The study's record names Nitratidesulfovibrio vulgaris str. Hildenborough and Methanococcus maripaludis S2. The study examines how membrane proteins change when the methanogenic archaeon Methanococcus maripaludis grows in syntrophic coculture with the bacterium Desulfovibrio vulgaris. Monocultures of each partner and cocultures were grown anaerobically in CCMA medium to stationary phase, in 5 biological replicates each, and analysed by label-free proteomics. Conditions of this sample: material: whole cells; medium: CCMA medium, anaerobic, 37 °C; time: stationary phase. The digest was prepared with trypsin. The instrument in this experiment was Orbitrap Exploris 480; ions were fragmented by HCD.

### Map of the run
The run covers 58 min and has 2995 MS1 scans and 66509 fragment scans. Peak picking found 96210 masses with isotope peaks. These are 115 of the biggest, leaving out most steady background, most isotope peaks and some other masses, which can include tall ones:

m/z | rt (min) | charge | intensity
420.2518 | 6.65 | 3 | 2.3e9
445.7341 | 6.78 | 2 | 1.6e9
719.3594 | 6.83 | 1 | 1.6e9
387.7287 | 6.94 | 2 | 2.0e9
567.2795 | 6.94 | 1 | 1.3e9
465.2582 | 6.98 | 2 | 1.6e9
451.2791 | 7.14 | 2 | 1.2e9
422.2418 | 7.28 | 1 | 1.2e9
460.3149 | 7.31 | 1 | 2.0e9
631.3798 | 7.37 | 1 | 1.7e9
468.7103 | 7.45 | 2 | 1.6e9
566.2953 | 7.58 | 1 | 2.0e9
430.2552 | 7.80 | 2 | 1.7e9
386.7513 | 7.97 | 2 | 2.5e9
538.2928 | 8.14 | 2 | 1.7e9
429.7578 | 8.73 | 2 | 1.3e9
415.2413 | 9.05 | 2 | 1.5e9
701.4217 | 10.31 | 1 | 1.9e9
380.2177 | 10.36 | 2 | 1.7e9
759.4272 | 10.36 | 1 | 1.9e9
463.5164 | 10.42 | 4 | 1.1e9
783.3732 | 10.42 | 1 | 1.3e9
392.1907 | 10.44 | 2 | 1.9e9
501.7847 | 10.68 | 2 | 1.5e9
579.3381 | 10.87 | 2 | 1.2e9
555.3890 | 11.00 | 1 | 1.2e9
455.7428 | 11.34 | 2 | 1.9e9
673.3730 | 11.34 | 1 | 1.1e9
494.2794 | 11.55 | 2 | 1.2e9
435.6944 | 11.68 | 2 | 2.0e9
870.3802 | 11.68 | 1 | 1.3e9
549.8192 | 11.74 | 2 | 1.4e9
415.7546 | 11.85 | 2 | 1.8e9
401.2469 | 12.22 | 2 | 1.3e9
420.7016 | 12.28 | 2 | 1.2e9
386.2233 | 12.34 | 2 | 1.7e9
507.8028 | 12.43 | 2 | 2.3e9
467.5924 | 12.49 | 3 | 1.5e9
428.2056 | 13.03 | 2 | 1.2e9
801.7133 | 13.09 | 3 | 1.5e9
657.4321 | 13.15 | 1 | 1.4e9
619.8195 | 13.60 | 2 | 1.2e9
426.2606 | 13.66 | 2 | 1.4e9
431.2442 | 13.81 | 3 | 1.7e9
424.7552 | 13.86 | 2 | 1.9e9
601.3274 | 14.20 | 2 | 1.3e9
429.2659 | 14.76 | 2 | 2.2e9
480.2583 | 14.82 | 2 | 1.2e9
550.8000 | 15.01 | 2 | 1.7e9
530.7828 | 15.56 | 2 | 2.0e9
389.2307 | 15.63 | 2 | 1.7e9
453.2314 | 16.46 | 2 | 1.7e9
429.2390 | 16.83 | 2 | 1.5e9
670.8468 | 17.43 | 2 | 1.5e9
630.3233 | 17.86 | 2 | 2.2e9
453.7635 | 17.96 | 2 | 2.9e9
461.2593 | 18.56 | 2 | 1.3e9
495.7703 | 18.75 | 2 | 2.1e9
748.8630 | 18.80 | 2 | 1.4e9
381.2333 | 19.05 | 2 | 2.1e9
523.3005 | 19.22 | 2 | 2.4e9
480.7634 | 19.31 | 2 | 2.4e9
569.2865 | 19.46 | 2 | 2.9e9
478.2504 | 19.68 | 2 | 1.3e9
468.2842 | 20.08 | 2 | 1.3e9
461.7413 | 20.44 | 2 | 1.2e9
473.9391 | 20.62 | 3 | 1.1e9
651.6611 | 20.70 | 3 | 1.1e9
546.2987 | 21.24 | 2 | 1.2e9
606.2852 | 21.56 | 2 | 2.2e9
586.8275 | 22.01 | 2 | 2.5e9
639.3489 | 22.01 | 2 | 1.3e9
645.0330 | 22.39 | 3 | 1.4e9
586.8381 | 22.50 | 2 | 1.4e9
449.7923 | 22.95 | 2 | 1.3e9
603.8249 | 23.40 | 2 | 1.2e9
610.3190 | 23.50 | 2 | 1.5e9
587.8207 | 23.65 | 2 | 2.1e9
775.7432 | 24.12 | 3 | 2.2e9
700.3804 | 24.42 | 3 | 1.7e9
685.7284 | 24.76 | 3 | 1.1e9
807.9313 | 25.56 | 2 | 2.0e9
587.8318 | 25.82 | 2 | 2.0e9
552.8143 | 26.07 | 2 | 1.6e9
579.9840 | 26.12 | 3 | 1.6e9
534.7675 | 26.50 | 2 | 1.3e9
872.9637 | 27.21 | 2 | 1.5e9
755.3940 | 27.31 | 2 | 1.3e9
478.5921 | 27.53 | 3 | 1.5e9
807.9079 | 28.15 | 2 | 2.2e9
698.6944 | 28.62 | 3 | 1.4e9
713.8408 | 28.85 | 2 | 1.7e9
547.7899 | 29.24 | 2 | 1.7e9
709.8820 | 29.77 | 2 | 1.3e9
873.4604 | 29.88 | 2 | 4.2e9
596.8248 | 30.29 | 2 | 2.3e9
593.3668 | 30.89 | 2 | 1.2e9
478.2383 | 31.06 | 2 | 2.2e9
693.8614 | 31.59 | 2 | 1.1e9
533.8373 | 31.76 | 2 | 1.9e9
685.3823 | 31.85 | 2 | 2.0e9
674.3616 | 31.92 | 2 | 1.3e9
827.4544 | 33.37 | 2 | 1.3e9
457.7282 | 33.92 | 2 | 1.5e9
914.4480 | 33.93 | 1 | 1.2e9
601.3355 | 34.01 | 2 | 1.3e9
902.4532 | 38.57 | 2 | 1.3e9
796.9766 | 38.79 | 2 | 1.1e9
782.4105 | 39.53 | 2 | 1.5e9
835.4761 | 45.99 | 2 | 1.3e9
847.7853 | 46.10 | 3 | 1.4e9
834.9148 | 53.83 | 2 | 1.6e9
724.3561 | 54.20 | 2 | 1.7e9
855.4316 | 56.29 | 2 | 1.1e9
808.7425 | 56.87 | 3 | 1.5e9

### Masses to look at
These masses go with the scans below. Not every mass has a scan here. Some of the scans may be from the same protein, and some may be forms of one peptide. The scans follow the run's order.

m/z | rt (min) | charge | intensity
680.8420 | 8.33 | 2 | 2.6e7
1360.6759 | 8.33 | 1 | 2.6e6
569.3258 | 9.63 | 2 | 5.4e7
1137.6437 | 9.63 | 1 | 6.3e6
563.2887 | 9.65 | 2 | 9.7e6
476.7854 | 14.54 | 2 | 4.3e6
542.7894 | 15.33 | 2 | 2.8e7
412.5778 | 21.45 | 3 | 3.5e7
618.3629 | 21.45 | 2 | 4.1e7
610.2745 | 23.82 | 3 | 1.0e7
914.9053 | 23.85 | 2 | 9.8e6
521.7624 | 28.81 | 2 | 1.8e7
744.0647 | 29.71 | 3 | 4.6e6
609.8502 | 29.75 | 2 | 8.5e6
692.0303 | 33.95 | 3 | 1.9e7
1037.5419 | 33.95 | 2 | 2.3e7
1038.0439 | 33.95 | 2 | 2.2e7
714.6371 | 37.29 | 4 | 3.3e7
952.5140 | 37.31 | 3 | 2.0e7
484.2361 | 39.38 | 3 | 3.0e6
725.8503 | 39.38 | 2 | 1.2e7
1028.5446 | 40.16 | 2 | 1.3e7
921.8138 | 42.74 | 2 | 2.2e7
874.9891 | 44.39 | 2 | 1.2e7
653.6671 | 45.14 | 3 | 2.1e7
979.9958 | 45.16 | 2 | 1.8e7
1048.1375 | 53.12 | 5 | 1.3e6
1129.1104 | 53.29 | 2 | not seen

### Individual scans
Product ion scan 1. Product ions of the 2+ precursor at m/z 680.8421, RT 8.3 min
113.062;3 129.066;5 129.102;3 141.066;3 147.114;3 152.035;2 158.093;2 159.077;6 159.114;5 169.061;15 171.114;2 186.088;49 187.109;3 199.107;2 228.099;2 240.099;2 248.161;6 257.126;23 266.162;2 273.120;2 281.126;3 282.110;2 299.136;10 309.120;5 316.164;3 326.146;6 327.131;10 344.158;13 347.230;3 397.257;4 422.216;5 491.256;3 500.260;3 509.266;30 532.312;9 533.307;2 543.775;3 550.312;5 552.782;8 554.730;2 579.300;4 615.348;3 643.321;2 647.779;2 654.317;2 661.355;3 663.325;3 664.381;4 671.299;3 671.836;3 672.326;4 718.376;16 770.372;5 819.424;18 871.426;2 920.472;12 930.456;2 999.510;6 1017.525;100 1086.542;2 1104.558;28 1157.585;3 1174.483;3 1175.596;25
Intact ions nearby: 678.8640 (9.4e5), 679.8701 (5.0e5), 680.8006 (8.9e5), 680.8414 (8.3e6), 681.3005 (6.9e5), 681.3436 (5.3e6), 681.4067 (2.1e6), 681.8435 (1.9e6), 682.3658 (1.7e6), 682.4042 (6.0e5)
Fragment annotation:
147.11 y1 +K
248.16 y2 +T
347.23 y3 +V
532.31 y5 +GQ
661.36 y6 +E
718.38 y7 +G
819.42 y8 +T
920.47 y9 +T
1017.53 y10 +P
509.27 y10++
1104.56 y11 +S
552.78 y11++
1175.60 y12 +A
186.09 b2 +GQ
257.13 b3 +A
344.16 b4 +S
129.10 y1-H2O
999.51 y10-H2O
500.26 y10-H2O++
1086.54 y11-H2O
543.78 y11-H2O++
1157.59 y12-H2O
579.30 y12-H2O++
643.32 y13-H2O++
169.06 b2-NH3
240.10 b3-NH3
326.15 b4-H2O
327.13 b4-NH3
158.09 a2
316.16 a4
671.84 precursor-H2O++
672.33 precursor-NH3++
141.07 int AS-H2O
159.08 int AS
171.11 int PT-CO
199.11 int PT
Likeliest peptide: GQASPTTGEGQVTK
Confidence in the match: 0.99
Runners-up: none in contention
Source protein: Pyruvate ferredoxin oxidoreductase, beta subunit (porB, Q72BR4, Nitratidesulfovibrio vulgaris)

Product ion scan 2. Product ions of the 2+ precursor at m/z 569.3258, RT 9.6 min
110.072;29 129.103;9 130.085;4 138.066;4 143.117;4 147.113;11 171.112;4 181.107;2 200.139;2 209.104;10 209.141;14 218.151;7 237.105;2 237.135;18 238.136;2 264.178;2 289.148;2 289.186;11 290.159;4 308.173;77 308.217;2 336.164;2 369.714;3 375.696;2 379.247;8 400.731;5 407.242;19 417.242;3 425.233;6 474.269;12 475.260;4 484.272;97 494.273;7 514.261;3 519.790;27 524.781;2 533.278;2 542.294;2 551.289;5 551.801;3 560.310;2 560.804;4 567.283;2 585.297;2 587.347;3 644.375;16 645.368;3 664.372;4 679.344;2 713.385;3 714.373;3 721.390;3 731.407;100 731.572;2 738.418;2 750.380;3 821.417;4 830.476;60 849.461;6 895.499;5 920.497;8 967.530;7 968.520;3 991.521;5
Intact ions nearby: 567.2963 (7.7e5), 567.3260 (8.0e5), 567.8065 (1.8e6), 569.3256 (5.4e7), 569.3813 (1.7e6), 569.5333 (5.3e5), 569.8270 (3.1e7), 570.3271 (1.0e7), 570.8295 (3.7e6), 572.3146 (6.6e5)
Fragment annotation:
147.11 y1 +K
218.15 y2 +A
289.19 y3 +A
474.27 y5 +GQ
587.35 y6 +I
644.38 y7 +G
731.41 y8 +S
830.48 y9 +V
967.53 y10 +H
484.27 y10++
519.79 y11++ +A
171.11 b2 +VA
308.17 b3 +H
407.24 b4 +V
494.27 b5 +S
849.46 b9
425.23 b9++
920.50 b10 +A
129.10 y1-H2O
130.09 y1-NH3
200.14 y2-H2O
714.37 y8-NH3
475.26 y10-H2O++
290.16 b3-H2O
143.12 a2
379.25 a4
209.10 int AH
209.14 int HV-CO
237.14 int HV
110.07 H immonium
Likeliest peptide: VAHVSGIGQAAK
Confidence in the match: 0.99
Runners-up: none in contention
Source protein: Pyruvate ferredoxin oxidoreductase, beta subunit (porB, Q72BR4, Nitratidesulfovibrio vulgaris)

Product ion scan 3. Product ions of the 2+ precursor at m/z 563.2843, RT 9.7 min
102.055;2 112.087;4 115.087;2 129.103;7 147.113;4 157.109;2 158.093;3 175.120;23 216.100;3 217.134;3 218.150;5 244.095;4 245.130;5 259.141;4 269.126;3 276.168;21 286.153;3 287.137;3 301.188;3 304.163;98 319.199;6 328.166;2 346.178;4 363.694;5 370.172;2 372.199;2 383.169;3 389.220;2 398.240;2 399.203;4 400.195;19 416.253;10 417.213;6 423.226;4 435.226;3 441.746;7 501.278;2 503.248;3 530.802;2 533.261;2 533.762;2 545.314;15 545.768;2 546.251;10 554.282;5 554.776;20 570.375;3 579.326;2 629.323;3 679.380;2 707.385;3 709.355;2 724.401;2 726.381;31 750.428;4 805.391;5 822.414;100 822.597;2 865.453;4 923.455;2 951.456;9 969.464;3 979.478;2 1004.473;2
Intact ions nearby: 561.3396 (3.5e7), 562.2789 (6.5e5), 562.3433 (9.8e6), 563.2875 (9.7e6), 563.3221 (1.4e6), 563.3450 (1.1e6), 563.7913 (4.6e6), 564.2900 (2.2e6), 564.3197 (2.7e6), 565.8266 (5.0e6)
Fragment annotation:
175.12 y1 +R
304.16 y2 +E
629.32 y5 +PLD
726.38 y6 +P
363.69 y6++
441.75 y7++ +R
244.10 b2 +NE
400.20 b3 +R
707.39 b6 +PPL
822.41 b7 +D
951.46 b8 +E
157.11 y1-H2O
158.09 y1-NH3
286.15 y2-H2O
287.14 y2-NH3
709.36 y6-NH3
865.45 y7-NH3
383.17 b3-NH3
805.39 b7-NH3
216.10 a2
372.20 a3
554.28 precursor-H2O++
554.78 precursor-NH3++
423.23 int PPLD
102.06 E immonium
112.09 R-NH3 immonium
Likeliest peptide: NERPPLDER
Confidence in the match: 0.90
Runners-up: none in contention
Source protein: Pyruvate ferredoxin oxidoreductase, beta subunit (porB, Q72BR4, Nitratidesulfovibrio vulgaris)

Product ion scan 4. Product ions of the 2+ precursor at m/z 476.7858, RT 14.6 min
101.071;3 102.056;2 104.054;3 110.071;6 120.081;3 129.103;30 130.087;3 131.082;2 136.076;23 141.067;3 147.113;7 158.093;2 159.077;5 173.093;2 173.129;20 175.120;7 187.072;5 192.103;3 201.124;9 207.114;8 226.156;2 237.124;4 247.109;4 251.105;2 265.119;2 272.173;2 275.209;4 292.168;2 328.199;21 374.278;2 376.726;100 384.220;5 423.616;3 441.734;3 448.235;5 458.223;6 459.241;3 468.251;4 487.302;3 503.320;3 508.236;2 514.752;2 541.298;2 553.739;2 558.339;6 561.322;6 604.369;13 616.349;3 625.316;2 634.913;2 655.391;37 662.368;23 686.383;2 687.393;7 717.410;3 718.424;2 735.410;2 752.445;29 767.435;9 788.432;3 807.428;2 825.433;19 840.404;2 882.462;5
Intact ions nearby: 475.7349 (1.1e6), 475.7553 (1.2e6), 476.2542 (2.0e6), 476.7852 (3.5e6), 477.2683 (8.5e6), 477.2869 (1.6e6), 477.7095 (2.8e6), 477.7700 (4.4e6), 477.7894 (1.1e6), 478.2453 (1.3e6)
Fragment annotation:
175.12 y1 +R
487.30 y4 +QAI
558.34 y5 +A
655.39 y6 +P
328.20 y6++
752.45 y7 +P
376.73 y7++
201.12 b2 +SL
158.09 y1-NH3
173.13 a2
101.07 Q immonium
Likeliest peptide: SLPPAQAIR
Confidence in the match: 0.85
Runners-up: something else 0.15
Source protein: Pyruvate ferredoxin oxidoreductase, beta subunit (porB, Q72BR4, Nitratidesulfovibrio vulgaris)
Probable second peptide in the scan: KYTLAMAR, charge 2, m/z 477.27; its peaks: b2 292.17, y4 448.24, y5 561.32, y6 662.37, y7 825.43

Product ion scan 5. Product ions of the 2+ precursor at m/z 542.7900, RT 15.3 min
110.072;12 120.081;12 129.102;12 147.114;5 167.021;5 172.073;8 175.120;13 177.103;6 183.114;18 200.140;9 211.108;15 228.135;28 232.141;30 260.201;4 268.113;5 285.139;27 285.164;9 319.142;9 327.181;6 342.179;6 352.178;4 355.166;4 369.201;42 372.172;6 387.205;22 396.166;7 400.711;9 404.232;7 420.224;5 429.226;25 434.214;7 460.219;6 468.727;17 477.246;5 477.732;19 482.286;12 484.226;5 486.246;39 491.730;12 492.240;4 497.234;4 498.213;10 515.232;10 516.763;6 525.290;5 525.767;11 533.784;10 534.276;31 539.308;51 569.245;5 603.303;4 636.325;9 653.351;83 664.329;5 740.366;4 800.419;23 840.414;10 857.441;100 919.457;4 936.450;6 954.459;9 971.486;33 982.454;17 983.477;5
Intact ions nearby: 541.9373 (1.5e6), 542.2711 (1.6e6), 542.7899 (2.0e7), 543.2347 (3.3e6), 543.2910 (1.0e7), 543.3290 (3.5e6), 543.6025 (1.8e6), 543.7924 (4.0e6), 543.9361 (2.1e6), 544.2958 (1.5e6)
Fragment annotation:
175.12 y1 +R
232.14 y2 +G
369.20 y3 +H
482.29 y4 +L
539.31 y5 +G
653.35 y6 +N
327.18 y6++
800.42 y7 +F
400.71 y7++
857.44 y8 +G
429.23 y8++
971.49 y9 +N
486.25 y9++
228.14 b2 +LN
352.18 y3-NH3
636.33 y6-NH3
840.41 y8-NH3
954.46 y9-NH3
477.73 y9-NH3++
211.11 b2-NH3
200.14 a2
533.78 precursor-H2O++
534.28 precursor-NH3++
172.07 int NG
319.14 int NGF
110.07 H immonium
120.08 F immonium
Likeliest peptide: LNGFNGLHGR
Confidence in the match: 0.99
Runners-up: none in contention
Source protein: Pyruvate ferredoxin oxidoreductase, beta subunit (porB, Q72BR4, Nitratidesulfovibrio vulgaris)

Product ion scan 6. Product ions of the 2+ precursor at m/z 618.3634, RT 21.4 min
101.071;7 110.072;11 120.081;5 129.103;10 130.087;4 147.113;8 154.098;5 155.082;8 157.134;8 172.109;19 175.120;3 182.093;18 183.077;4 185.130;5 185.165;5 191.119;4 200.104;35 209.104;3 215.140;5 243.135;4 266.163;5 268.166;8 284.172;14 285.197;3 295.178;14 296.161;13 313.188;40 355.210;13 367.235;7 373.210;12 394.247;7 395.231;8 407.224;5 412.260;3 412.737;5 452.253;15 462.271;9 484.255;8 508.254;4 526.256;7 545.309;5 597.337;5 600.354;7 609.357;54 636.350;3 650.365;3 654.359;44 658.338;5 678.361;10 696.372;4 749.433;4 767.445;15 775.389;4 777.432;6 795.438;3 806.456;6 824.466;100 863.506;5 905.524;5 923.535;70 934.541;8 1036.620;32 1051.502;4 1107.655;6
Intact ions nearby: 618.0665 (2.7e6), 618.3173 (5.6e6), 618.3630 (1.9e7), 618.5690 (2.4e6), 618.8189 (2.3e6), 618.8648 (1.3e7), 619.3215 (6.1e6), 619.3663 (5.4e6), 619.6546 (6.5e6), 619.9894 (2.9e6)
Fragment annotation:
147.11 y1 +K
284.17 y2 +H
355.21 y3 +A
484.26 y4 +E
597.34 y5 +L
654.36 y6 +G
767.45 y7 +L
824.47 y8 +G
412.74 y8++
923.54 y9 +V
462.27 y9++
1036.62 y10 +I
1107.66 y11 +A
200.10 b2 +QA
313.19 b3 +I
412.26 b4 +V
545.31 b11++
129.10 y1-H2O
130.09 y1-NH3
266.16 y2-H2O
636.35 y6-H2O
749.43 y7-H2O
806.46 y8-H2O
905.52 y9-H2O
182.09 b2-H2O
183.08 b2-NH3
295.18 b3-H2O
296.16 b3-NH3
394.25 b4-H2O
395.23 b4-NH3
452.25 b5-NH3
863.51 b9-H2O
934.54 b10-H2O
101.07 a1
172.11 a2
285.20 a3
609.36 precursor-H2O++
157.13 int AI-CO
185.13 int AI
209.10 int AH
215.14 int LE-CO
243.14 int LE
110.07 H immonium
Likeliest peptide: QAIVGLGLEAHK
Confidence in the match: 0.99
Runners-up: none in contention
Source protein: Pyruvate ferredoxin oxidoreductase, beta subunit (porB, Q72BR4, Nitratidesulfovibrio vulgaris)

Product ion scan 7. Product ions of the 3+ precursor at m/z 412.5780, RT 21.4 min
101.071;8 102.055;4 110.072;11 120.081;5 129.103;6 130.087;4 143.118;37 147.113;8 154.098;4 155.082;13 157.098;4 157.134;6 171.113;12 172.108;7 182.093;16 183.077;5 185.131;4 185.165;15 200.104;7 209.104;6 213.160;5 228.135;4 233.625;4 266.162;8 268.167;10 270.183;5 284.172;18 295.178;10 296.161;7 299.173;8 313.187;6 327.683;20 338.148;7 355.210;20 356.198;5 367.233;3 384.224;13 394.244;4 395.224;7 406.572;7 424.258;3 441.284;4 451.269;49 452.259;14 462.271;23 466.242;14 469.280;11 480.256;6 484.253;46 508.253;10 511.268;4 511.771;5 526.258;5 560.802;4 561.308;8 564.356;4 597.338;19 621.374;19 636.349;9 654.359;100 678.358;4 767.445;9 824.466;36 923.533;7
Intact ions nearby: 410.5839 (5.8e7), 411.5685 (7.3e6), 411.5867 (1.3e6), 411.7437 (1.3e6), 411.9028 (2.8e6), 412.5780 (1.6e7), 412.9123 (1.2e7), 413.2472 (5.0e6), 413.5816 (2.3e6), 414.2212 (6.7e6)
The same neutral mass as scan 6, in a different charge state and at about the same time. Shared peaks include scan 6's y3, y4, y5, y6, y7, y8, y9 and y9++.
Fragment annotation:
147.11 y1 +K
284.17 y2 +H
355.21 y3 +A
484.25 y4 +E
597.34 y5 +L
299.17 y5++
654.36 y6 +G
327.68 y6++
767.45 y7 +L
384.22 y7++
824.47 y8 +G
923.53 y9 +V
462.27 y9++
200.10 b2 +QA
313.19 b3 +I
469.28 b5 +VG
129.10 y1-H2O
130.09 y1-NH3
266.16 y2-H2O
466.24 y4-H2O
233.63 y4-H2O++
636.35 y6-H2O
182.09 b2-H2O
183.08 b2-NH3
295.18 b3-H2O
296.16 b3-NH3
394.24 b4-H2O
451.27 b5-H2O
564.36 b6-H2O
621.37 b7-H2O
101.07 a1
172.11 a2
441.28 a5
406.57 precursor-H2O+++
143.12 int GL-CO
157.10 int VG
157.13 int AI-CO
171.11 int GL
185.13 int AI
185.17 int IV-CO
209.10 int AH
213.16 int IV
228.14 int GLG
270.18 int IVG
338.15 int EAH
102.06 E immonium
110.07 H immonium
Likeliest peptide: QAIVGLGLEAHK
Confidence in the match: 0.99
Runners-up: none in contention
Source protein: Pyruvate ferredoxin oxidoreductase, beta subunit (porB, Q72BR4, Nitratidesulfovibrio vulgaris)

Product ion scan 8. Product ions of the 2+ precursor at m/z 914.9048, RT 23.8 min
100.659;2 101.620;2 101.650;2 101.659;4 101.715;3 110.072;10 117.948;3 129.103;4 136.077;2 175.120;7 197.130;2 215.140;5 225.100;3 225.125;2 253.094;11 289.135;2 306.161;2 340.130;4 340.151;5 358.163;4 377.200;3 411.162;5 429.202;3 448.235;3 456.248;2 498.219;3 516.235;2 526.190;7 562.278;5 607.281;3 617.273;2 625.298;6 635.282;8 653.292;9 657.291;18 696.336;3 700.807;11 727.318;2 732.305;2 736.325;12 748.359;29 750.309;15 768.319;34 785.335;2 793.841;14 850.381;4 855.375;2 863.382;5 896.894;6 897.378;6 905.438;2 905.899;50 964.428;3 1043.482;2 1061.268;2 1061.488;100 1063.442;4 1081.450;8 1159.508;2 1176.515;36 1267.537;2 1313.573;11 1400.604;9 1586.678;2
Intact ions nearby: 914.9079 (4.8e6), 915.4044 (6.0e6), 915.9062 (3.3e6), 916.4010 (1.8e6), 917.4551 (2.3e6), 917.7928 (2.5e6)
Fragment annotation:
175.12 y1 +R
306.16 y2 +M
377.20 y3 +A
448.24 y4 +A
562.28 y5 +N
748.36 y6 +W
863.38 y7 +D
964.43 y8 +T
1061.49 y9 +P
1176.52 y10 +D
1313.57 y11 +H
657.29 y11++
1400.60 y12 +S
700.81 y12++
736.33 y13++ +A
1586.68 y14 +D
793.84 y14++
850.38 y15++ +I
358.16 b3 +EID
429.20 b4 +A
516.24 b5 +S
653.29 b6 +H
768.32 b7 +D
1081.45 b10 +PTD
1267.54 b11 +W
289.14 y2-NH3
1043.48 y9-H2O
727.32 y13-H2O++
785.34 y14-NH3++
225.13 b2-H2O
340.15 b3-H2O
498.22 b5-H2O
635.28 b6-H2O
750.31 b7-H2O
1063.44 b10-H2O
215.14 a2
625.30 a6
905.90 precursor-H2O++
225.10 int SH
253.09 int HD
340.13 int SHD
411.16 int DASH
110.07 H immonium
Likeliest peptide: EIDASHDPTDWNAAMR
Confidence in the match: 0.99
Runners-up: none in contention
Source protein: Pyruvate ferredoxin oxidoreductase, beta subunit (porB, Q72BR4, Nitratidesulfovibrio vulgaris)

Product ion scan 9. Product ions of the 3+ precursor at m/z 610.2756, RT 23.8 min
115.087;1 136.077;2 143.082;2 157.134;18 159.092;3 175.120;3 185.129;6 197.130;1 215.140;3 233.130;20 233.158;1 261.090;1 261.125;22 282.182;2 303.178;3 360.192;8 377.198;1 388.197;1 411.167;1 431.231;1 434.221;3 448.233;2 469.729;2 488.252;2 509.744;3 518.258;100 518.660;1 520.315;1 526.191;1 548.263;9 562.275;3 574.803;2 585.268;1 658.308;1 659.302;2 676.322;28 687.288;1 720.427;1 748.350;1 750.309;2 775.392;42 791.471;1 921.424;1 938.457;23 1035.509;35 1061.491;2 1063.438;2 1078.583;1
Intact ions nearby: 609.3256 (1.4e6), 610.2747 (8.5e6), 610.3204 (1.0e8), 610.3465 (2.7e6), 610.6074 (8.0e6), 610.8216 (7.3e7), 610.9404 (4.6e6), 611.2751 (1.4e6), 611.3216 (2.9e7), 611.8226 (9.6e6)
The same neutral mass as scan 8, in a different charge state and at about the same time. Recurring here: that scan's y1, y3, y4, y5, y6 and y9.
Fragment annotation:
175.12 y1 +R
377.20 y3 +AM
448.23 y4 +A
562.28 y5 +N
748.35 y6 +W
1061.49 y9 +PTD
750.31 b7-H2O
1063.44 b10-H2O
215.14 a2
159.09 W immonium
Likeliest peptide: EIDASHDPTDWNAAMR
Confidence in the match: 0.90
Runners-up: none in contention
Source protein: Pyruvate ferredoxin oxidoreductase, beta subunit (porB, Q72BR4, Nitratidesulfovibrio vulgaris)
Probable second peptide in the scan: ALPYVQNMQR, charge 2, m/z 610.32; its peaks: b2 185.13, b3 282.18, y2 303.18, y3 434.22, y4 548.26, y5 676.32, y6 775.39, y7 938.46, y8 1035.51

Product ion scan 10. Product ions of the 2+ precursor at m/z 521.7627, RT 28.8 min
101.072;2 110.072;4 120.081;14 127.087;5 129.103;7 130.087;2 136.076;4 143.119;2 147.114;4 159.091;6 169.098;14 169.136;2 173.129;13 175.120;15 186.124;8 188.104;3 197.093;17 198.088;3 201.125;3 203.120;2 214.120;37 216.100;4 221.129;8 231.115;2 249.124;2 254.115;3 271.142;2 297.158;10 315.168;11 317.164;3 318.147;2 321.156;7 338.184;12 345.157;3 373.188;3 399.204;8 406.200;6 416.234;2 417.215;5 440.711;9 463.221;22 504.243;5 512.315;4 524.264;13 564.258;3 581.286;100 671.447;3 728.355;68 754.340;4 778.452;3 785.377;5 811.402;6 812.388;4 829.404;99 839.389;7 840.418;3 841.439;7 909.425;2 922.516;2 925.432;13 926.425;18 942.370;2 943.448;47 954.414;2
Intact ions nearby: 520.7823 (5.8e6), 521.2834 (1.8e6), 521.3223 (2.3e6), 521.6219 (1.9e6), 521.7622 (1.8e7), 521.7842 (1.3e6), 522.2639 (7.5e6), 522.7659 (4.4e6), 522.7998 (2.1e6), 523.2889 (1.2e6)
Fragment annotation:
175.12 y1 +R
338.18 y2 +Y
524.26 y3 +W
581.29 y4 +G
728.36 y5 +F
829.40 y6 +T
943.45 y7 +N
214.12 b2 +VN
315.17 b3 +T
321.16 y2-NH3
564.26 y4-NH3
406.20 y6-H2O++
925.43 y7-H2O
926.43 y7-NH3
463.22 y7-H2O++
197.09 b2-NH3
297.16 b3-H2O
186.12 a2
188.10 int NT-CO
198.09 int NT-H2O
216.10 int NT
221.13 int TF-CO
231.12 int TF-H2O
249.12 int TF
120.08 F immonium
136.08 Y immonium
159.09 W immonium
Likeliest peptide: VNTFGWYR
Confidence in the match: 0.99
Runners-up: none in contention
Source protein: Pyruvate ferredoxin oxidoreductase, beta subunit (porB, Q72BR4, Nitratidesulfovibrio vulgaris)

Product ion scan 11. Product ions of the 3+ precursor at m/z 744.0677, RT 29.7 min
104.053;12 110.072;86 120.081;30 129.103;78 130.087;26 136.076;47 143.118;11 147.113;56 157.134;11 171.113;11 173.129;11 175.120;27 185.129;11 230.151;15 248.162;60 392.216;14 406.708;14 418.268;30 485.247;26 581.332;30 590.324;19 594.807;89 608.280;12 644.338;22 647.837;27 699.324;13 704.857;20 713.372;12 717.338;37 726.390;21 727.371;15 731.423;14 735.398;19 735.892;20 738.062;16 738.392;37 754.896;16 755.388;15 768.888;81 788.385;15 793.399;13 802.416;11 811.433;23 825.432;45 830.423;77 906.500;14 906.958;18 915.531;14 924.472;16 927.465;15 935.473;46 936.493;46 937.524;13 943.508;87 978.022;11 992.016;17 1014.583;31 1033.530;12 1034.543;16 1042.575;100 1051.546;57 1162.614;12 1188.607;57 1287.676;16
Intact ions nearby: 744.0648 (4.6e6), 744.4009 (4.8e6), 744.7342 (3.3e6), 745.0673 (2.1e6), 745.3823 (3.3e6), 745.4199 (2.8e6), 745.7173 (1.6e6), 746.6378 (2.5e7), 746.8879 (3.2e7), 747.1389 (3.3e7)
Fragment annotation:
147.11 y1 +K
248.16 y2 +T
418.27 y4 +GL
581.33 y5 +Y
1051.55 y9
1188.61 y10 +H
594.81 y10++
1287.68 y11 +V
644.34 y11++
485.25 b4
717.34 b6 +MT
830.42 b7 +L
943.51 b8 +L
1042.58 b9 +V
590.32 b10++ +H
647.84 b11++ +D
704.86 b12++ +N
768.89 b13++ +Q
825.43 b14++ +I
906.96 b15++ +Y
935.47 b16++ +G
992.02 b17++ +L
129.10 y1-H2O
130.09 y1-NH3
230.15 y2-H2O
1033.53 y9-H2O
699.32 b6-H2O
406.71 b7-H2O++
1162.61 b10-NH3
1014.58 a9
738.06 precursor-H2O+++
738.39 precursor-NH3+++
143.12 int GL-CO
171.11 int GL
104.05 M immonium
110.07 H immonium
136.08 Y immonium
Likeliest peptide: RNVDMTLLVHDNQIYGLTK
Confidence in the match: 0.99
Runners-up: none in contention
Source protein: Pyruvate ferredoxin oxidoreductase, beta subunit (porB, Q72BR4, Nitratidesulfovibrio vulgaris)

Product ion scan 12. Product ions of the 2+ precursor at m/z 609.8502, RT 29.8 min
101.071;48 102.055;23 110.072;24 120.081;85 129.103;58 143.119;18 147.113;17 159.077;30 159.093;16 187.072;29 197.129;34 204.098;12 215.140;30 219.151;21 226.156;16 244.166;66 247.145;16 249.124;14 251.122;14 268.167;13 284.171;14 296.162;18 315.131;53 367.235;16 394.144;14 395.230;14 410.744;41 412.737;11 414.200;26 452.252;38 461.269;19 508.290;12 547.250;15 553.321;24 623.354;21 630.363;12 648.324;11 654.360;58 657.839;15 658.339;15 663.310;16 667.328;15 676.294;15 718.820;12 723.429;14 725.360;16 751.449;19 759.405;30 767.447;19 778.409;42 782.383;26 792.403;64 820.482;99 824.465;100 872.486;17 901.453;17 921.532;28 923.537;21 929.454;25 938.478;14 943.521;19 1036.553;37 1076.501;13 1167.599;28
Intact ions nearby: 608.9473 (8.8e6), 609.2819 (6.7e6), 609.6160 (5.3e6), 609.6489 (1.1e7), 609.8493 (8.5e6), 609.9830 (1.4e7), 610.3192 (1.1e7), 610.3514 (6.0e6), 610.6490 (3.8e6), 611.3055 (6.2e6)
Relative to scan 7, the neutral mass is about 17.03 Da lighter. Shared peaks include scan 7's y1, y2, y6, y7, y8 and y9. Shifted by that mass: that scan's b3 to 296.16, b5 to 452.25.
Fragment annotation:
147.11 y1 +K
284.17 y2 +H
654.36 y6
767.45 y7 +L
824.47 y8 +G
412.74 y8++
923.54 y9 +V
296.16 b3 +(pyro)-QAI
395.23 b4 +V
452.25 b5 +G
129.10 y1-H2O
268.17 a3
367.24 a4
101.07 Q immonium
102.06 E immonium
110.07 H immonium
Likeliest peptide: (pyro)-QAIVGLGLEAHK
Confidence in the match: 0.99
Runners-up: none in contention
Source protein: Pyruvate ferredoxin oxidoreductase, beta subunit (porB, Q72BR4, Nitratidesulfovibrio vulgaris)
Probable second peptide in the scan: EFAIEVNEIR, charge 2, m/z 610.32; its peaks: y5 630.36, y6 759.41, y7 872.49, y8 943.52

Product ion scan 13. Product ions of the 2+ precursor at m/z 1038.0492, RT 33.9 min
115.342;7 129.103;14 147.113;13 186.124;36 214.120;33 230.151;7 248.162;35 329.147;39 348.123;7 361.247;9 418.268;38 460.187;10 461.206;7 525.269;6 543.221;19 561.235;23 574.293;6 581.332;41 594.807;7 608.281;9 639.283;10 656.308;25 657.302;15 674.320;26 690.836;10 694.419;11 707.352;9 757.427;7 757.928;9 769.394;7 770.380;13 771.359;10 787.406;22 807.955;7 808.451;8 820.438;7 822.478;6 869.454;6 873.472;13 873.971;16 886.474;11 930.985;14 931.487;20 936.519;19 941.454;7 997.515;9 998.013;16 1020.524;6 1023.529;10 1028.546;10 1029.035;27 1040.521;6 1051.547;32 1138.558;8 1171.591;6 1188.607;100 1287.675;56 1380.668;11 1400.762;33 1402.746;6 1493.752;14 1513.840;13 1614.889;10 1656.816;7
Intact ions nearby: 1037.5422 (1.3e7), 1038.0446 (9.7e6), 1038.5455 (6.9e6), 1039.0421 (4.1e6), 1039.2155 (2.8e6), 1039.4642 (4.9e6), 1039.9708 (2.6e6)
Fragment annotation:
147.11 y1 +K
248.16 y2 +T
361.25 y3 +L
418.27 y4 +G
581.33 y5 +Y
694.42 y6 +I
822.48 y7 +Q
936.52 y8 +N
1051.55 y9 +D
1188.61 y10 +H
594.81 y10++
1287.68 y11 +V
1400.76 y12 +L
1513.84 y13 +L
757.43 y13++
1614.89 y14 +T
807.96 y14++
873.47 y15++ +M
930.99 y16++ +D
214.12 b2 +NV
329.15 b3 +D
460.19 b4 +M
561.24 b5 +T
674.32 b6 +L
787.41 b7 +L
886.47 b8 +V
1023.53 b9 +H
1138.56 b10 +D
1380.67 b12 +NQ
690.84 b12++
1493.75 b13 +I
1656.82 b14 +Y
129.10 y1-H2O
230.15 y2-H2O
1171.59 y10-NH3
543.22 b5-H2O
656.31 b6-H2O
769.39 b7-H2O
770.38 b7-NH3
869.45 b8-NH3
186.12 a2
1029.04 precursor-NH3++
348.12 int DMT
461.21 int DMTL
757.93 y13++ isotope
808.45 y14++ isotope
873.97 y15++ isotope
931.49 y16++ isotope
Likeliest peptide: NVDMTLLVHDNQIYGLTK with an M+1 precursor
Confidence in the match: 0.99
Runners-up: none in contention
Source protein: Pyruvate ferredoxin oxidoreductase, beta subunit (porB, Q72BR4, Nitratidesulfovibrio vulgaris)

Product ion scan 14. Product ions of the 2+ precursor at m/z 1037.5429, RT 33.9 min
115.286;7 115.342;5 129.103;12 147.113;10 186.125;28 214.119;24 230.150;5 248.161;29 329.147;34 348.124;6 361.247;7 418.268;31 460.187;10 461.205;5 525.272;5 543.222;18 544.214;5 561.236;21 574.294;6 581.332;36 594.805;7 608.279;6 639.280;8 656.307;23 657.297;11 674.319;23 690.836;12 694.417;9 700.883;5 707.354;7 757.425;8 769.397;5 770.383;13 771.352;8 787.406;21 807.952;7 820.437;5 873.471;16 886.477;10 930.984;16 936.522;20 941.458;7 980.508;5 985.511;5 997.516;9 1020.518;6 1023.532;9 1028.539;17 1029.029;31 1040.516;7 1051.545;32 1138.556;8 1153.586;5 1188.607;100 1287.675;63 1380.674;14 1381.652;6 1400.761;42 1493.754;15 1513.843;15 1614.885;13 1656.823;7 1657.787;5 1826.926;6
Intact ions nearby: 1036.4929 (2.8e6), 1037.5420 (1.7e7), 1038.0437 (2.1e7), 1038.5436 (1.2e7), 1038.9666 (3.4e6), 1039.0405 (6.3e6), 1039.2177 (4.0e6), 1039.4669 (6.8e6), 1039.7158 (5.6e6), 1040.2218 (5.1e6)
Compared with scan 11, this peptide measures about 156.11 Da lighter. Recurring here: scan 11's y1, y2, y4, y5, y9, y10, y10++ and y11. Shifted by that mass, divided by the ion's charge: scan 11's b6 to 561.24 (b5 here), b7 to 674.32 (b6 here), b8 to 787.41 (b7 here), b9 to 886.48 (b8 here), b13++ to 690.84 (b12++ here).
Fragment annotation:
147.11 y1 +K
248.16 y2 +T
361.25 y3 +L
418.27 y4 +G
581.33 y5 +Y
694.42 y6 +I
936.52 y8 +NQ
1051.55 y9 +D
1188.61 y10 +H
594.81 y10++
1287.68 y11 +V
1400.76 y12 +L
700.88 y12++
1513.84 y13 +L
757.43 y13++
1614.89 y14 +T
807.95 y14++
873.47 y15++ +M
930.98 y16++ +D
214.12 b2 +NV
329.15 b3 +D
460.19 b4 +M
561.24 b5 +T
674.32 b6 +L
787.41 b7 +L
886.48 b8 +V
1023.53 b9 +H
1138.56 b10 +D
1380.67 b12 +NQ
690.84 b12++
1493.75 b13 +I
1656.82 b14 +Y
1826.93 b16 +GL
129.10 y1-H2O
230.15 y2-H2O
543.22 b5-H2O
544.21 b5-NH3
656.31 b6-H2O
657.30 b6-NH3
769.40 b7-H2O
770.38 b7-NH3
186.13 a2
1028.54 precursor-H2O++
1029.03 precursor-NH3++
348.12 int DMT
Likeliest peptide: NVDMTLLVHDNQIYGLTK
Confidence in the match: 0.99
Runners-up: none in contention
Source protein: Pyruvate ferredoxin oxidoreductase, beta subunit (porB, Q72BR4, Nitratidesulfovibrio vulgaris)

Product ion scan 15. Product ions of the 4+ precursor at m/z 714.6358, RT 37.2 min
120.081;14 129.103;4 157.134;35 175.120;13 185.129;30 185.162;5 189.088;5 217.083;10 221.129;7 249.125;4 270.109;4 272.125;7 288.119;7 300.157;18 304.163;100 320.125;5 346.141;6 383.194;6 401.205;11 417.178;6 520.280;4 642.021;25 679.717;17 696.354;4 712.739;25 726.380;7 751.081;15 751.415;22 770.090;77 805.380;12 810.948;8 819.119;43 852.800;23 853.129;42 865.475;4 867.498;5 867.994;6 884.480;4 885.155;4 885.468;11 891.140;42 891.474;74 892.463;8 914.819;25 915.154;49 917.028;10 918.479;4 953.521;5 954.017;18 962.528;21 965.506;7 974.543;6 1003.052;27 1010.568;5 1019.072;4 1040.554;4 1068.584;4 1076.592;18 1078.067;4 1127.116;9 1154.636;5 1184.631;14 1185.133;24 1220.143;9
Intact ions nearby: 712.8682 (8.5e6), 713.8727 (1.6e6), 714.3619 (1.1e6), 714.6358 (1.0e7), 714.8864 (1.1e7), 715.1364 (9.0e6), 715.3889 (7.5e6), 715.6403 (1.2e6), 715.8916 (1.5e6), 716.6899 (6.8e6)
Relative to scan 3, the neutral mass is about 1729.96 Da heavier. The peaks in common include scan 3's y1, y2 and y6.
Fragment annotation:
175.12 y1 +R
304.16 y2 +E
726.38 y6
962.53 y16++
642.02 y16+++
1019.07 y17++ +L
679.72 y17+++
712.74 y18+++ +V
751.08 y19+++ +D
1154.64 y20++ +G
770.09 y20+++
819.12 y21+++ +F
852.80 y22+++ +T
891.14 y23+++ +D
914.82 y24+++ +A
185.13 b2 +IA
300.16 b3 +D
401.21 b4 +T
953.52 y16-H2O++
954.02 y16-NH3++
383.19 b4-H2O
157.13 a2
189.09 int DT-CO
217.08 int DT
221.13 int TF-CO
249.13 int TF
270.11 int ADT-H2O
272.13 int GDV
288.12 int ADT
320.13 int FGD
120.08 F immonium
751.42 y19+++ isotope
853.13 y22+++ isotope
891.47 y23+++ isotope
915.15 y24+++ isotope
Likeliest peptide: IADTFGDVLPIGVIYRNERPPLDER
Confidence in the match: 0.99
Runners-up: none in contention
Source protein: Pyruvate ferredoxin oxidoreductase, beta subunit (porB, Q72BR4, Nitratidesulfovibrio vulgaris)

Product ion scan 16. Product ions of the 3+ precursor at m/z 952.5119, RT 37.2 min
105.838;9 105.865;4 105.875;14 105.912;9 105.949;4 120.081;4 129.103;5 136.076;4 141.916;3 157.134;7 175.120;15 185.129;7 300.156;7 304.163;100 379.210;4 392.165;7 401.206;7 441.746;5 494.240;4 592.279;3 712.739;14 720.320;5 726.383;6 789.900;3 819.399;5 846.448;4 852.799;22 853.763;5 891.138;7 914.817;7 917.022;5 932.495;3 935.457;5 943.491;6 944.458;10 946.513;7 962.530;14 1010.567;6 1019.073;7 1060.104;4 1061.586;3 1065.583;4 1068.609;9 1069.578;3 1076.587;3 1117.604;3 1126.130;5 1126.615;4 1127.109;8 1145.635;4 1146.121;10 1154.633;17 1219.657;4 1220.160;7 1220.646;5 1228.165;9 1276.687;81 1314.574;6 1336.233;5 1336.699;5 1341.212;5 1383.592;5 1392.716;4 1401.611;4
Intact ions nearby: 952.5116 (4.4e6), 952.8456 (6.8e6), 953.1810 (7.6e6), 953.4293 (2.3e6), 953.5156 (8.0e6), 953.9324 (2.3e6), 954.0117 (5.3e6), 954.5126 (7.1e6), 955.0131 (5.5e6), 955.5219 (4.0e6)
Same neutral mass as scan 15, at another charge and at about the same time. Shared peaks include scan 15's y2, y6, y16++, y17++, y20++, y22+++, y23+++ and y24+++.
Fragment annotation:
175.12 y1 +R
304.16 y2 +E
726.38 y6
441.75 y7++ +R
962.53 y16++
1019.07 y17++ +L
1068.61 y18++ +V
1126.13 y19++ +D
1154.63 y20++ +G
1228.17 y21++ +F
852.80 y22+++ +T
891.14 y23+++ +D
914.82 y24+++ +A
185.13 b2 +IA
300.16 b3 +D
401.21 b4 +T
720.32 b7 +FGD
819.40 b8 +V
1065.58 b19++
1276.69 b23++
1341.21 b24++ +E
1010.57 y17-NH3++
1060.10 y18-NH3++
1117.60 y19-NH3++
1145.64 y20-H2O++
1146.12 y20-NH3++
1219.66 y21-NH3++
157.13 a2
946.51 precursor-H2O+++
120.08 F immonium
136.08 Y immonium
1220.16 y21-NH3++ isotope
Likeliest peptide: IADTFGDVLPIGVIYRNERPPLDER
Confidence in the match: 0.99
Runners-up: none in contention
Source protein: Pyruvate ferredoxin oxidoreductase, beta subunit (porB, Q72BR4, Nitratidesulfovibrio vulgaris)

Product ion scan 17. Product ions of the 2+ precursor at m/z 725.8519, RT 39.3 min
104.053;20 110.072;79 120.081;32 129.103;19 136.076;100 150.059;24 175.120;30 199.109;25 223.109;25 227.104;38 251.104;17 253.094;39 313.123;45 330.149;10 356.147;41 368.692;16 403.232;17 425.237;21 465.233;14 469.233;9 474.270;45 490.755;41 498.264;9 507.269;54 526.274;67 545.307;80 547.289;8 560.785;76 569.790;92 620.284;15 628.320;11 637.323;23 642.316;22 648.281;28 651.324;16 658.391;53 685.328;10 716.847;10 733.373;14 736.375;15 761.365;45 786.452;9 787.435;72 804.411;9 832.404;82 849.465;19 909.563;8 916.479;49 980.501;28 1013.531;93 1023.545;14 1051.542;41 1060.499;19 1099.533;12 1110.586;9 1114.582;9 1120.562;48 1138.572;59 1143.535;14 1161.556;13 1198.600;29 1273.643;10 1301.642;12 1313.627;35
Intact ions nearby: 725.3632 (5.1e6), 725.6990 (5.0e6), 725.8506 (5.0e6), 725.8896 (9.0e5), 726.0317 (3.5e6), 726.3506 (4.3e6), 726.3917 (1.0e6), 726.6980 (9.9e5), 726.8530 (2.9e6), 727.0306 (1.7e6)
Fragment annotation:
150.06 y1 +M
313.12 y2 +Y
1099.53 y9
1198.60 y10 +V
1313.63 y11 +D
253.09 b2 +HD
736.38 b6
368.69 b6++
849.47 b7 +I
425.24 b7++
980.50 b8 +M
490.76 b8++
1051.54 b9 +A
526.27 b9++
1138.57 b10 +S
569.79 b10++
1301.64 b11 +Y
651.32 b11++
1120.56 b10-H2O
560.79 b10-H2O++
642.32 b11-H2O++
1023.55 a9
1273.64 a11
716.85 precursor-H2O++
223.11 int SY-CO
251.10 int SY
104.05 M immonium
110.07 H immonium
136.08 Y immonium
Likeliest peptide: HDVLRDIMASYM
Confidence in the match: 0.99
Runners-up: none in contention
Source protein: Pyruvate ferredoxin oxidoreductase, beta subunit (porB, Q72BR4, Nitratidesulfovibrio vulgaris)
Probable second peptide in the scan: FDFTHIAPMTPEELAAVER, charge 3, m/z 725.36; its peaks: y1 175.12, y3 403.23, y4 474.27, y5 545.31, b5 648.28, y6 658.39, b6 761.37, y7 787.44, b7 832.40, y8 916.48, y9 1013.53, b9 1060.50, y10 1114.58

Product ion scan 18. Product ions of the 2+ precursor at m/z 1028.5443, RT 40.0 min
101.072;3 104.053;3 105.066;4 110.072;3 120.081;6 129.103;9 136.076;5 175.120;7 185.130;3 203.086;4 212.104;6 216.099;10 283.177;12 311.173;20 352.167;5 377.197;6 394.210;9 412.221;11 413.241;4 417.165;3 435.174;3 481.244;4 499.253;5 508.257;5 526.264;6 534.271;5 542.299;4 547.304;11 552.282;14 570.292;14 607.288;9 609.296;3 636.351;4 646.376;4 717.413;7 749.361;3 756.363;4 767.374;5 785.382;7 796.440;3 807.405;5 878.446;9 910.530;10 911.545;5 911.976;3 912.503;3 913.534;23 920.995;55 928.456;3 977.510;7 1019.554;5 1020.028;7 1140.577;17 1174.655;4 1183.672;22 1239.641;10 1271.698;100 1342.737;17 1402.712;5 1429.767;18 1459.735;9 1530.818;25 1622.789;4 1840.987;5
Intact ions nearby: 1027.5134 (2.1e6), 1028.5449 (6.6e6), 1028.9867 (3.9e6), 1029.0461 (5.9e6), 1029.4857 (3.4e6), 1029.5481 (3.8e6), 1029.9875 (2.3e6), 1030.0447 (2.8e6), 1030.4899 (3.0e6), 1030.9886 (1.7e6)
Fragment annotation:
175.12 y1 +R
377.20 y3 +AM
547.30 y5 +AV
646.38 y6 +V
717.41 y7 +A
913.53 y9 +PV
1174.66 y11 +FN
1271.70 y12 +P
636.35 y12++
1342.74 y13 +A
1429.77 y14 +S
1530.82 y15 +T
1840.99 y19
921.00 y19++
216.10 b2 +SQ
526.26 b6
785.38 b9 +TSA
352.17 b4-H2O
508.26 b6-H2O
609.30 b7-H2O
767.37 b9-H2O
1020.03 precursor-NH3++
212.10 int NP
311.17 int NPV
412.22 int PGGVT
499.25 int PGGVTS
101.07 Q immonium
104.05 M immonium
120.08 F immonium
Likeliest peptide: SQPGGVTSAPFNPVAVAVAMR
Confidence in the match: 0.99
Runners-up: none in contention
Source protein: Pyruvate ferredoxin oxidoreductase, beta subunit (porB, Q72BR4, Nitratidesulfovibrio vulgaris)
Probable second peptide in the scan: MAMTYGYVYVASISMGANK, charge 2, m/z 1028.98; its peaks: b2 203.09, b4 435.17, y6 607.29, y8 807.41, y9 878.45, y10 977.51, y11 1140.58, y12 1239.64, y13 1402.71, y14 1459.74, y15 1622.79

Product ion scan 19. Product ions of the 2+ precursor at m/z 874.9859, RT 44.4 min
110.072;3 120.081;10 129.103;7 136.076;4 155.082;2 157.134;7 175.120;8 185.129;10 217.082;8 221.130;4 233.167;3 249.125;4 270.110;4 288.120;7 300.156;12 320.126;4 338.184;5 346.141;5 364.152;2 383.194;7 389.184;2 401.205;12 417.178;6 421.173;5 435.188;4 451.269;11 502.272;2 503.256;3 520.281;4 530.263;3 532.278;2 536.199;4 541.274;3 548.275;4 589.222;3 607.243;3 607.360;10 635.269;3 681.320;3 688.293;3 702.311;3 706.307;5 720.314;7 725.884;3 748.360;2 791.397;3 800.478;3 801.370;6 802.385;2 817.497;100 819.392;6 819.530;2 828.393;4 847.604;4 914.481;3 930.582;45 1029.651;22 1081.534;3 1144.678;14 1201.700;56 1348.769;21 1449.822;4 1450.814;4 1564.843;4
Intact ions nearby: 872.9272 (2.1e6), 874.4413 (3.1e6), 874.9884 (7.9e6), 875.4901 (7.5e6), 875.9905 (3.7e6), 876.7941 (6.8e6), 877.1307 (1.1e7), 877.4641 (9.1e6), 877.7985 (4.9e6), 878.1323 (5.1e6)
Compared with scan 16, this peptide measures about 1106.56 Da lighter. The peaks in common include that scan's b2, b3, b4, b8 and y1.
Fragment annotation:
175.12 y1 +R
338.18 y2 +Y
451.27 y3 +I
607.36 y5 +GV
817.50 y7 +PI
930.58 y8 +L
1029.65 y9 +V
1144.68 y10 +D
1201.70 y11 +G
1348.77 y12 +F
1449.82 y13 +T
1564.84 y14 +D
185.13 b2 +IA
300.16 b3 +D
401.21 b4 +T
548.28 b5 +F
819.39 b8 +GDV
800.48 y7-NH3
383.19 b4-H2O
530.26 b5-H2O
702.31 b7-H2O
157.13 a2
520.28 a5
791.40 a8
217.08 int DT
221.13 int TF-CO
249.13 int TF
270.11 int ADT-H2O
288.12 int ADT
320.13 int FGD
346.14 int DTF-H2O
364.15 int DTF
421.17 int DTFG
435.19 int ADTF
120.08 F immonium
136.08 Y immonium
1450.81 y13 isotope
Likeliest peptide: IADTFGDVLPIGVIYR
Confidence in the match: 0.99
Runners-up: none in contention
Source protein: Pyruvate ferredoxin oxidoreductase, beta subunit (porB, Q72BR4, Nitratidesulfovibrio vulgaris)

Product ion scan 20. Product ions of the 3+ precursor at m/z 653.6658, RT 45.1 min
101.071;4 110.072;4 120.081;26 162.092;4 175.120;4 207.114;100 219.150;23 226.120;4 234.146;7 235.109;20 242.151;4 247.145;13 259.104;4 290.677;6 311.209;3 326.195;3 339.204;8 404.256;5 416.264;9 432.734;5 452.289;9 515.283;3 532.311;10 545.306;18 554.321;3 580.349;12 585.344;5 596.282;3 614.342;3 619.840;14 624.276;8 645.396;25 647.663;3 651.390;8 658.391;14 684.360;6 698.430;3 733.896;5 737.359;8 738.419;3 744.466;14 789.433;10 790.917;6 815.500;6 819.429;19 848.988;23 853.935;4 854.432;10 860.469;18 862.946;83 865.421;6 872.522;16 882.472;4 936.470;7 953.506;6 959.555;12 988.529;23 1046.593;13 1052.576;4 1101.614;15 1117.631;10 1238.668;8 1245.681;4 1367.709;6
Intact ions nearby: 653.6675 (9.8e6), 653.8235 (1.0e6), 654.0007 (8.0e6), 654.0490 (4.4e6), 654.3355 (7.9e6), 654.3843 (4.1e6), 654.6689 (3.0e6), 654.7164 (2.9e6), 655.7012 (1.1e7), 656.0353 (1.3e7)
Fragment annotation:
175.12 y1 +R
416.26 y4 +AAV
545.31 y5 +E
658.39 y6 +I
789.43 y7 +M
860.47 y8 +A
988.53 y9 +Q
1101.61 y10 +L
1238.67 y11 +H
619.84 y11++
1367.71 y12 +E
684.36 y12++
733.90 y13++ +V
790.92 y14++ +N
819.43 y15++ +G
862.95 y16++ +S
936.47 y17++ +F
235.11 b2 +SF
853.94 y16-H2O++
854.43 y16-NH3++
207.11 a2
647.66 precursor-H2O+++
242.15 int LQ
259.10 int SGN
101.07 Q immonium
110.07 H immonium
120.08 F immonium
Likeliest peptide: SFSGNVEHLQAMIEAAVR
Confidence in the match: 0.99
Runners-up: none in contention
Source protein: Pyruvate ferredoxin oxidoreductase, beta subunit (porB, Q72BR4, Nitratidesulfovibrio vulgaris)

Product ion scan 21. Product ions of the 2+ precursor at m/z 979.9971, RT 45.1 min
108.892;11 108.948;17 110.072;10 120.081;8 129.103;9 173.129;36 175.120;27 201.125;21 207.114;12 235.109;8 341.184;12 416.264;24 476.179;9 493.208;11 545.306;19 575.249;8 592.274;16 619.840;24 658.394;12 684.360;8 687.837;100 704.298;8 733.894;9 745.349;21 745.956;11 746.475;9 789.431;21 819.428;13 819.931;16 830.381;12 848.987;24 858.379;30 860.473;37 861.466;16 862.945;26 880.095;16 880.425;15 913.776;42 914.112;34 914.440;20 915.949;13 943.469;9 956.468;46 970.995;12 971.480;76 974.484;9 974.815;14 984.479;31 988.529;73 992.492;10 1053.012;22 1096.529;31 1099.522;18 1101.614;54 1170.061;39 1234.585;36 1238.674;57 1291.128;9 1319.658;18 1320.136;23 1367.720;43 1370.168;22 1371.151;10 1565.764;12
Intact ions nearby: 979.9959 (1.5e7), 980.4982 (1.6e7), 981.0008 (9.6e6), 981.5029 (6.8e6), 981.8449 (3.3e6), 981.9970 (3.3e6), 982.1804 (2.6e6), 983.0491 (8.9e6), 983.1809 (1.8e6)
Same neutral mass as scan 20, at another charge and at about the same time. Shared peaks include that scan's y10, y11, y11++, y12, y12++, y13++, y15++ and y16++.
Fragment annotation:
175.12 y1 +R
416.26 y4 +AAV
545.31 y5 +E
658.39 y6 +I
789.43 y7 +M
860.47 y8 +A
988.53 y9 +Q
1101.61 y10 +L
1238.67 y11 +H
619.84 y11++
1367.72 y12 +E
684.36 y12++
733.89 y13++ +V
819.43 y15++ +GN
862.95 y16++ +S
235.11 b2 +SF
493.21 b5 +SGN
592.27 b6 +V
858.38 b8 +EH
1099.52 b10 +LQ
476.18 b5-NH3
575.25 b6-NH3
704.30 b7-NH3
207.11 a2
830.38 a8
971.00 precursor-H2O++
971.48 precursor-NH3++
110.07 H immonium
120.08 F immonium
819.93 y15++ isotope
Likeliest peptide: SFSGNVEHLQAMIEAAVR
Confidence in the match: 0.99
Runners-up: none in contention
Source protein: Pyruvate ferredoxin oxidoreductase, beta subunit (porB, Q72BR4, Nitratidesulfovibrio vulgaris)

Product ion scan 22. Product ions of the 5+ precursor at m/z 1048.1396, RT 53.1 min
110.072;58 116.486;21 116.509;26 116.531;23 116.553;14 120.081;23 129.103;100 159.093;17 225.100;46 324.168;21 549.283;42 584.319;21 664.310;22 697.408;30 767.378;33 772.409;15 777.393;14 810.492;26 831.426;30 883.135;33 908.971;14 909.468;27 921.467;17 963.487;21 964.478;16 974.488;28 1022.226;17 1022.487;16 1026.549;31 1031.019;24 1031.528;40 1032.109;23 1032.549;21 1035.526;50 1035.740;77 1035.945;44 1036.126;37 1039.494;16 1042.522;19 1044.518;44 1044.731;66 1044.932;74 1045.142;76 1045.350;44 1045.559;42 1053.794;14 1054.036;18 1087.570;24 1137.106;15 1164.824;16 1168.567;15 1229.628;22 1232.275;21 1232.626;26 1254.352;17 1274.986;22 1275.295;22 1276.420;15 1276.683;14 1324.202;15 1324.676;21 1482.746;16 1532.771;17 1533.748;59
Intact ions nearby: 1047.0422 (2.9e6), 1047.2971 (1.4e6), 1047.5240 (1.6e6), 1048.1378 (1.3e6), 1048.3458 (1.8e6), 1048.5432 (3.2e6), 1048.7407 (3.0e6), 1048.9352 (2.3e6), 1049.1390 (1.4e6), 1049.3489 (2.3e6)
Fragment annotation: no ion series assigned
Likeliest peptide: none found

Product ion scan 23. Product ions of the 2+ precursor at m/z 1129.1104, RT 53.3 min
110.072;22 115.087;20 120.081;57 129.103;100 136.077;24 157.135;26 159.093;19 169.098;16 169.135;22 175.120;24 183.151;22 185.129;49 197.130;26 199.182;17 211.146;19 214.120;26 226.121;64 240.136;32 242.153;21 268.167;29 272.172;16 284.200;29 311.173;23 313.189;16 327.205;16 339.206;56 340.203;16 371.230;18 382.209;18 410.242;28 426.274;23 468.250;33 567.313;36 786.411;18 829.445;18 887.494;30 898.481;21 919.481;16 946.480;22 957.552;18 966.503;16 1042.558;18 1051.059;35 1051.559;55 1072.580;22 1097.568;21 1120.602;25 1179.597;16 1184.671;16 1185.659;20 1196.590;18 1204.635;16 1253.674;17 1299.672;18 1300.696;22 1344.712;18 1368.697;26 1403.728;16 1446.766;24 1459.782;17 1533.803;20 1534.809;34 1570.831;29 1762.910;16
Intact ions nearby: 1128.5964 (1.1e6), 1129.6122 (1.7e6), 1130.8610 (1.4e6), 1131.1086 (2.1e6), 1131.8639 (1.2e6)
Fragment annotation: no ion series assigned
Likeliest peptide: no confident match

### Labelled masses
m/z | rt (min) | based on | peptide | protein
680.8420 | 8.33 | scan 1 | GQASPTTGEGQVTK | porB
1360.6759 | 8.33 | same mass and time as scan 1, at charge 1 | GQASPTTGEGQVTK | porB
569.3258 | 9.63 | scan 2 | VAHVSGIGQAAK | porB
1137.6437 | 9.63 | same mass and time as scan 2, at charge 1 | VAHVSGIGQAAK | porB
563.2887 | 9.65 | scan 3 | NERPPLDER | porB
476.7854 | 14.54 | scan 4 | SLPPAQAIR | porB
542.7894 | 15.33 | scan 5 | LNGFNGLHGR | porB
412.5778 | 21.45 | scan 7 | QAIVGLGLEAHK | porB
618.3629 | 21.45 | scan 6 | QAIVGLGLEAHK | porB
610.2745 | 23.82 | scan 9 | EIDASHDPTDWNAAMR | porB
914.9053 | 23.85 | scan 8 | EIDASHDPTDWNAAMR | porB
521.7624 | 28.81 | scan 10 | VNTFGWYR | porB
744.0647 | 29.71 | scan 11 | RNVDMTLLVHDNQIYGLTK | porB
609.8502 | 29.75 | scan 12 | (pyro)-QAIVGLGLEAHK | porB
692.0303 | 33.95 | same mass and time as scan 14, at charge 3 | NVDMTLLVHDNQIYGLTK | porB
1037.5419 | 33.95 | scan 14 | NVDMTLLVHDNQIYGLTK | porB
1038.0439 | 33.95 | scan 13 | NVDMTLLVHDNQIYGLTK with an M+1 precursor | porB
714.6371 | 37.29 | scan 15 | IADTFGDVLPIGVIYRNERPPLDER | porB
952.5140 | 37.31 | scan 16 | IADTFGDVLPIGVIYRNERPPLDER | porB
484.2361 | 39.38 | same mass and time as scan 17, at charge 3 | HDVLRDIMASYM | porB
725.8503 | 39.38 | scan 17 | HDVLRDIMASYM | porB
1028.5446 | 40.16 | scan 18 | SQPGGVTSAPFNPVAVAVAMR | porB
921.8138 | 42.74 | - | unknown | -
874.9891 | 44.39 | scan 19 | IADTFGDVLPIGVIYR | porB
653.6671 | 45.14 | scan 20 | SFSGNVEHLQAMIEAAVR | porB
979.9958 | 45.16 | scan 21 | SFSGNVEHLQAMIEAAVR | porB
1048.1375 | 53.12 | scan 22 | unknown | -
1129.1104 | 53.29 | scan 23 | unknown | -

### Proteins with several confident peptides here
- Scans 1, 2, 3, 4, 5, 6, 7, 8, 9, 10, 11, 12, 13, 14, 15, 16, 17, 18, 19, 20 and 21: 15 peptides of Pyruvate ferredoxin oxidoreductase, beta subunit (porB, Q72BR4, Nitratidesulfovibrio vulgaris). These scans cover residues 30-53, 60-78, 109-162, 169-186, 205-212, 217-257 and 273-284 of its 284 residues.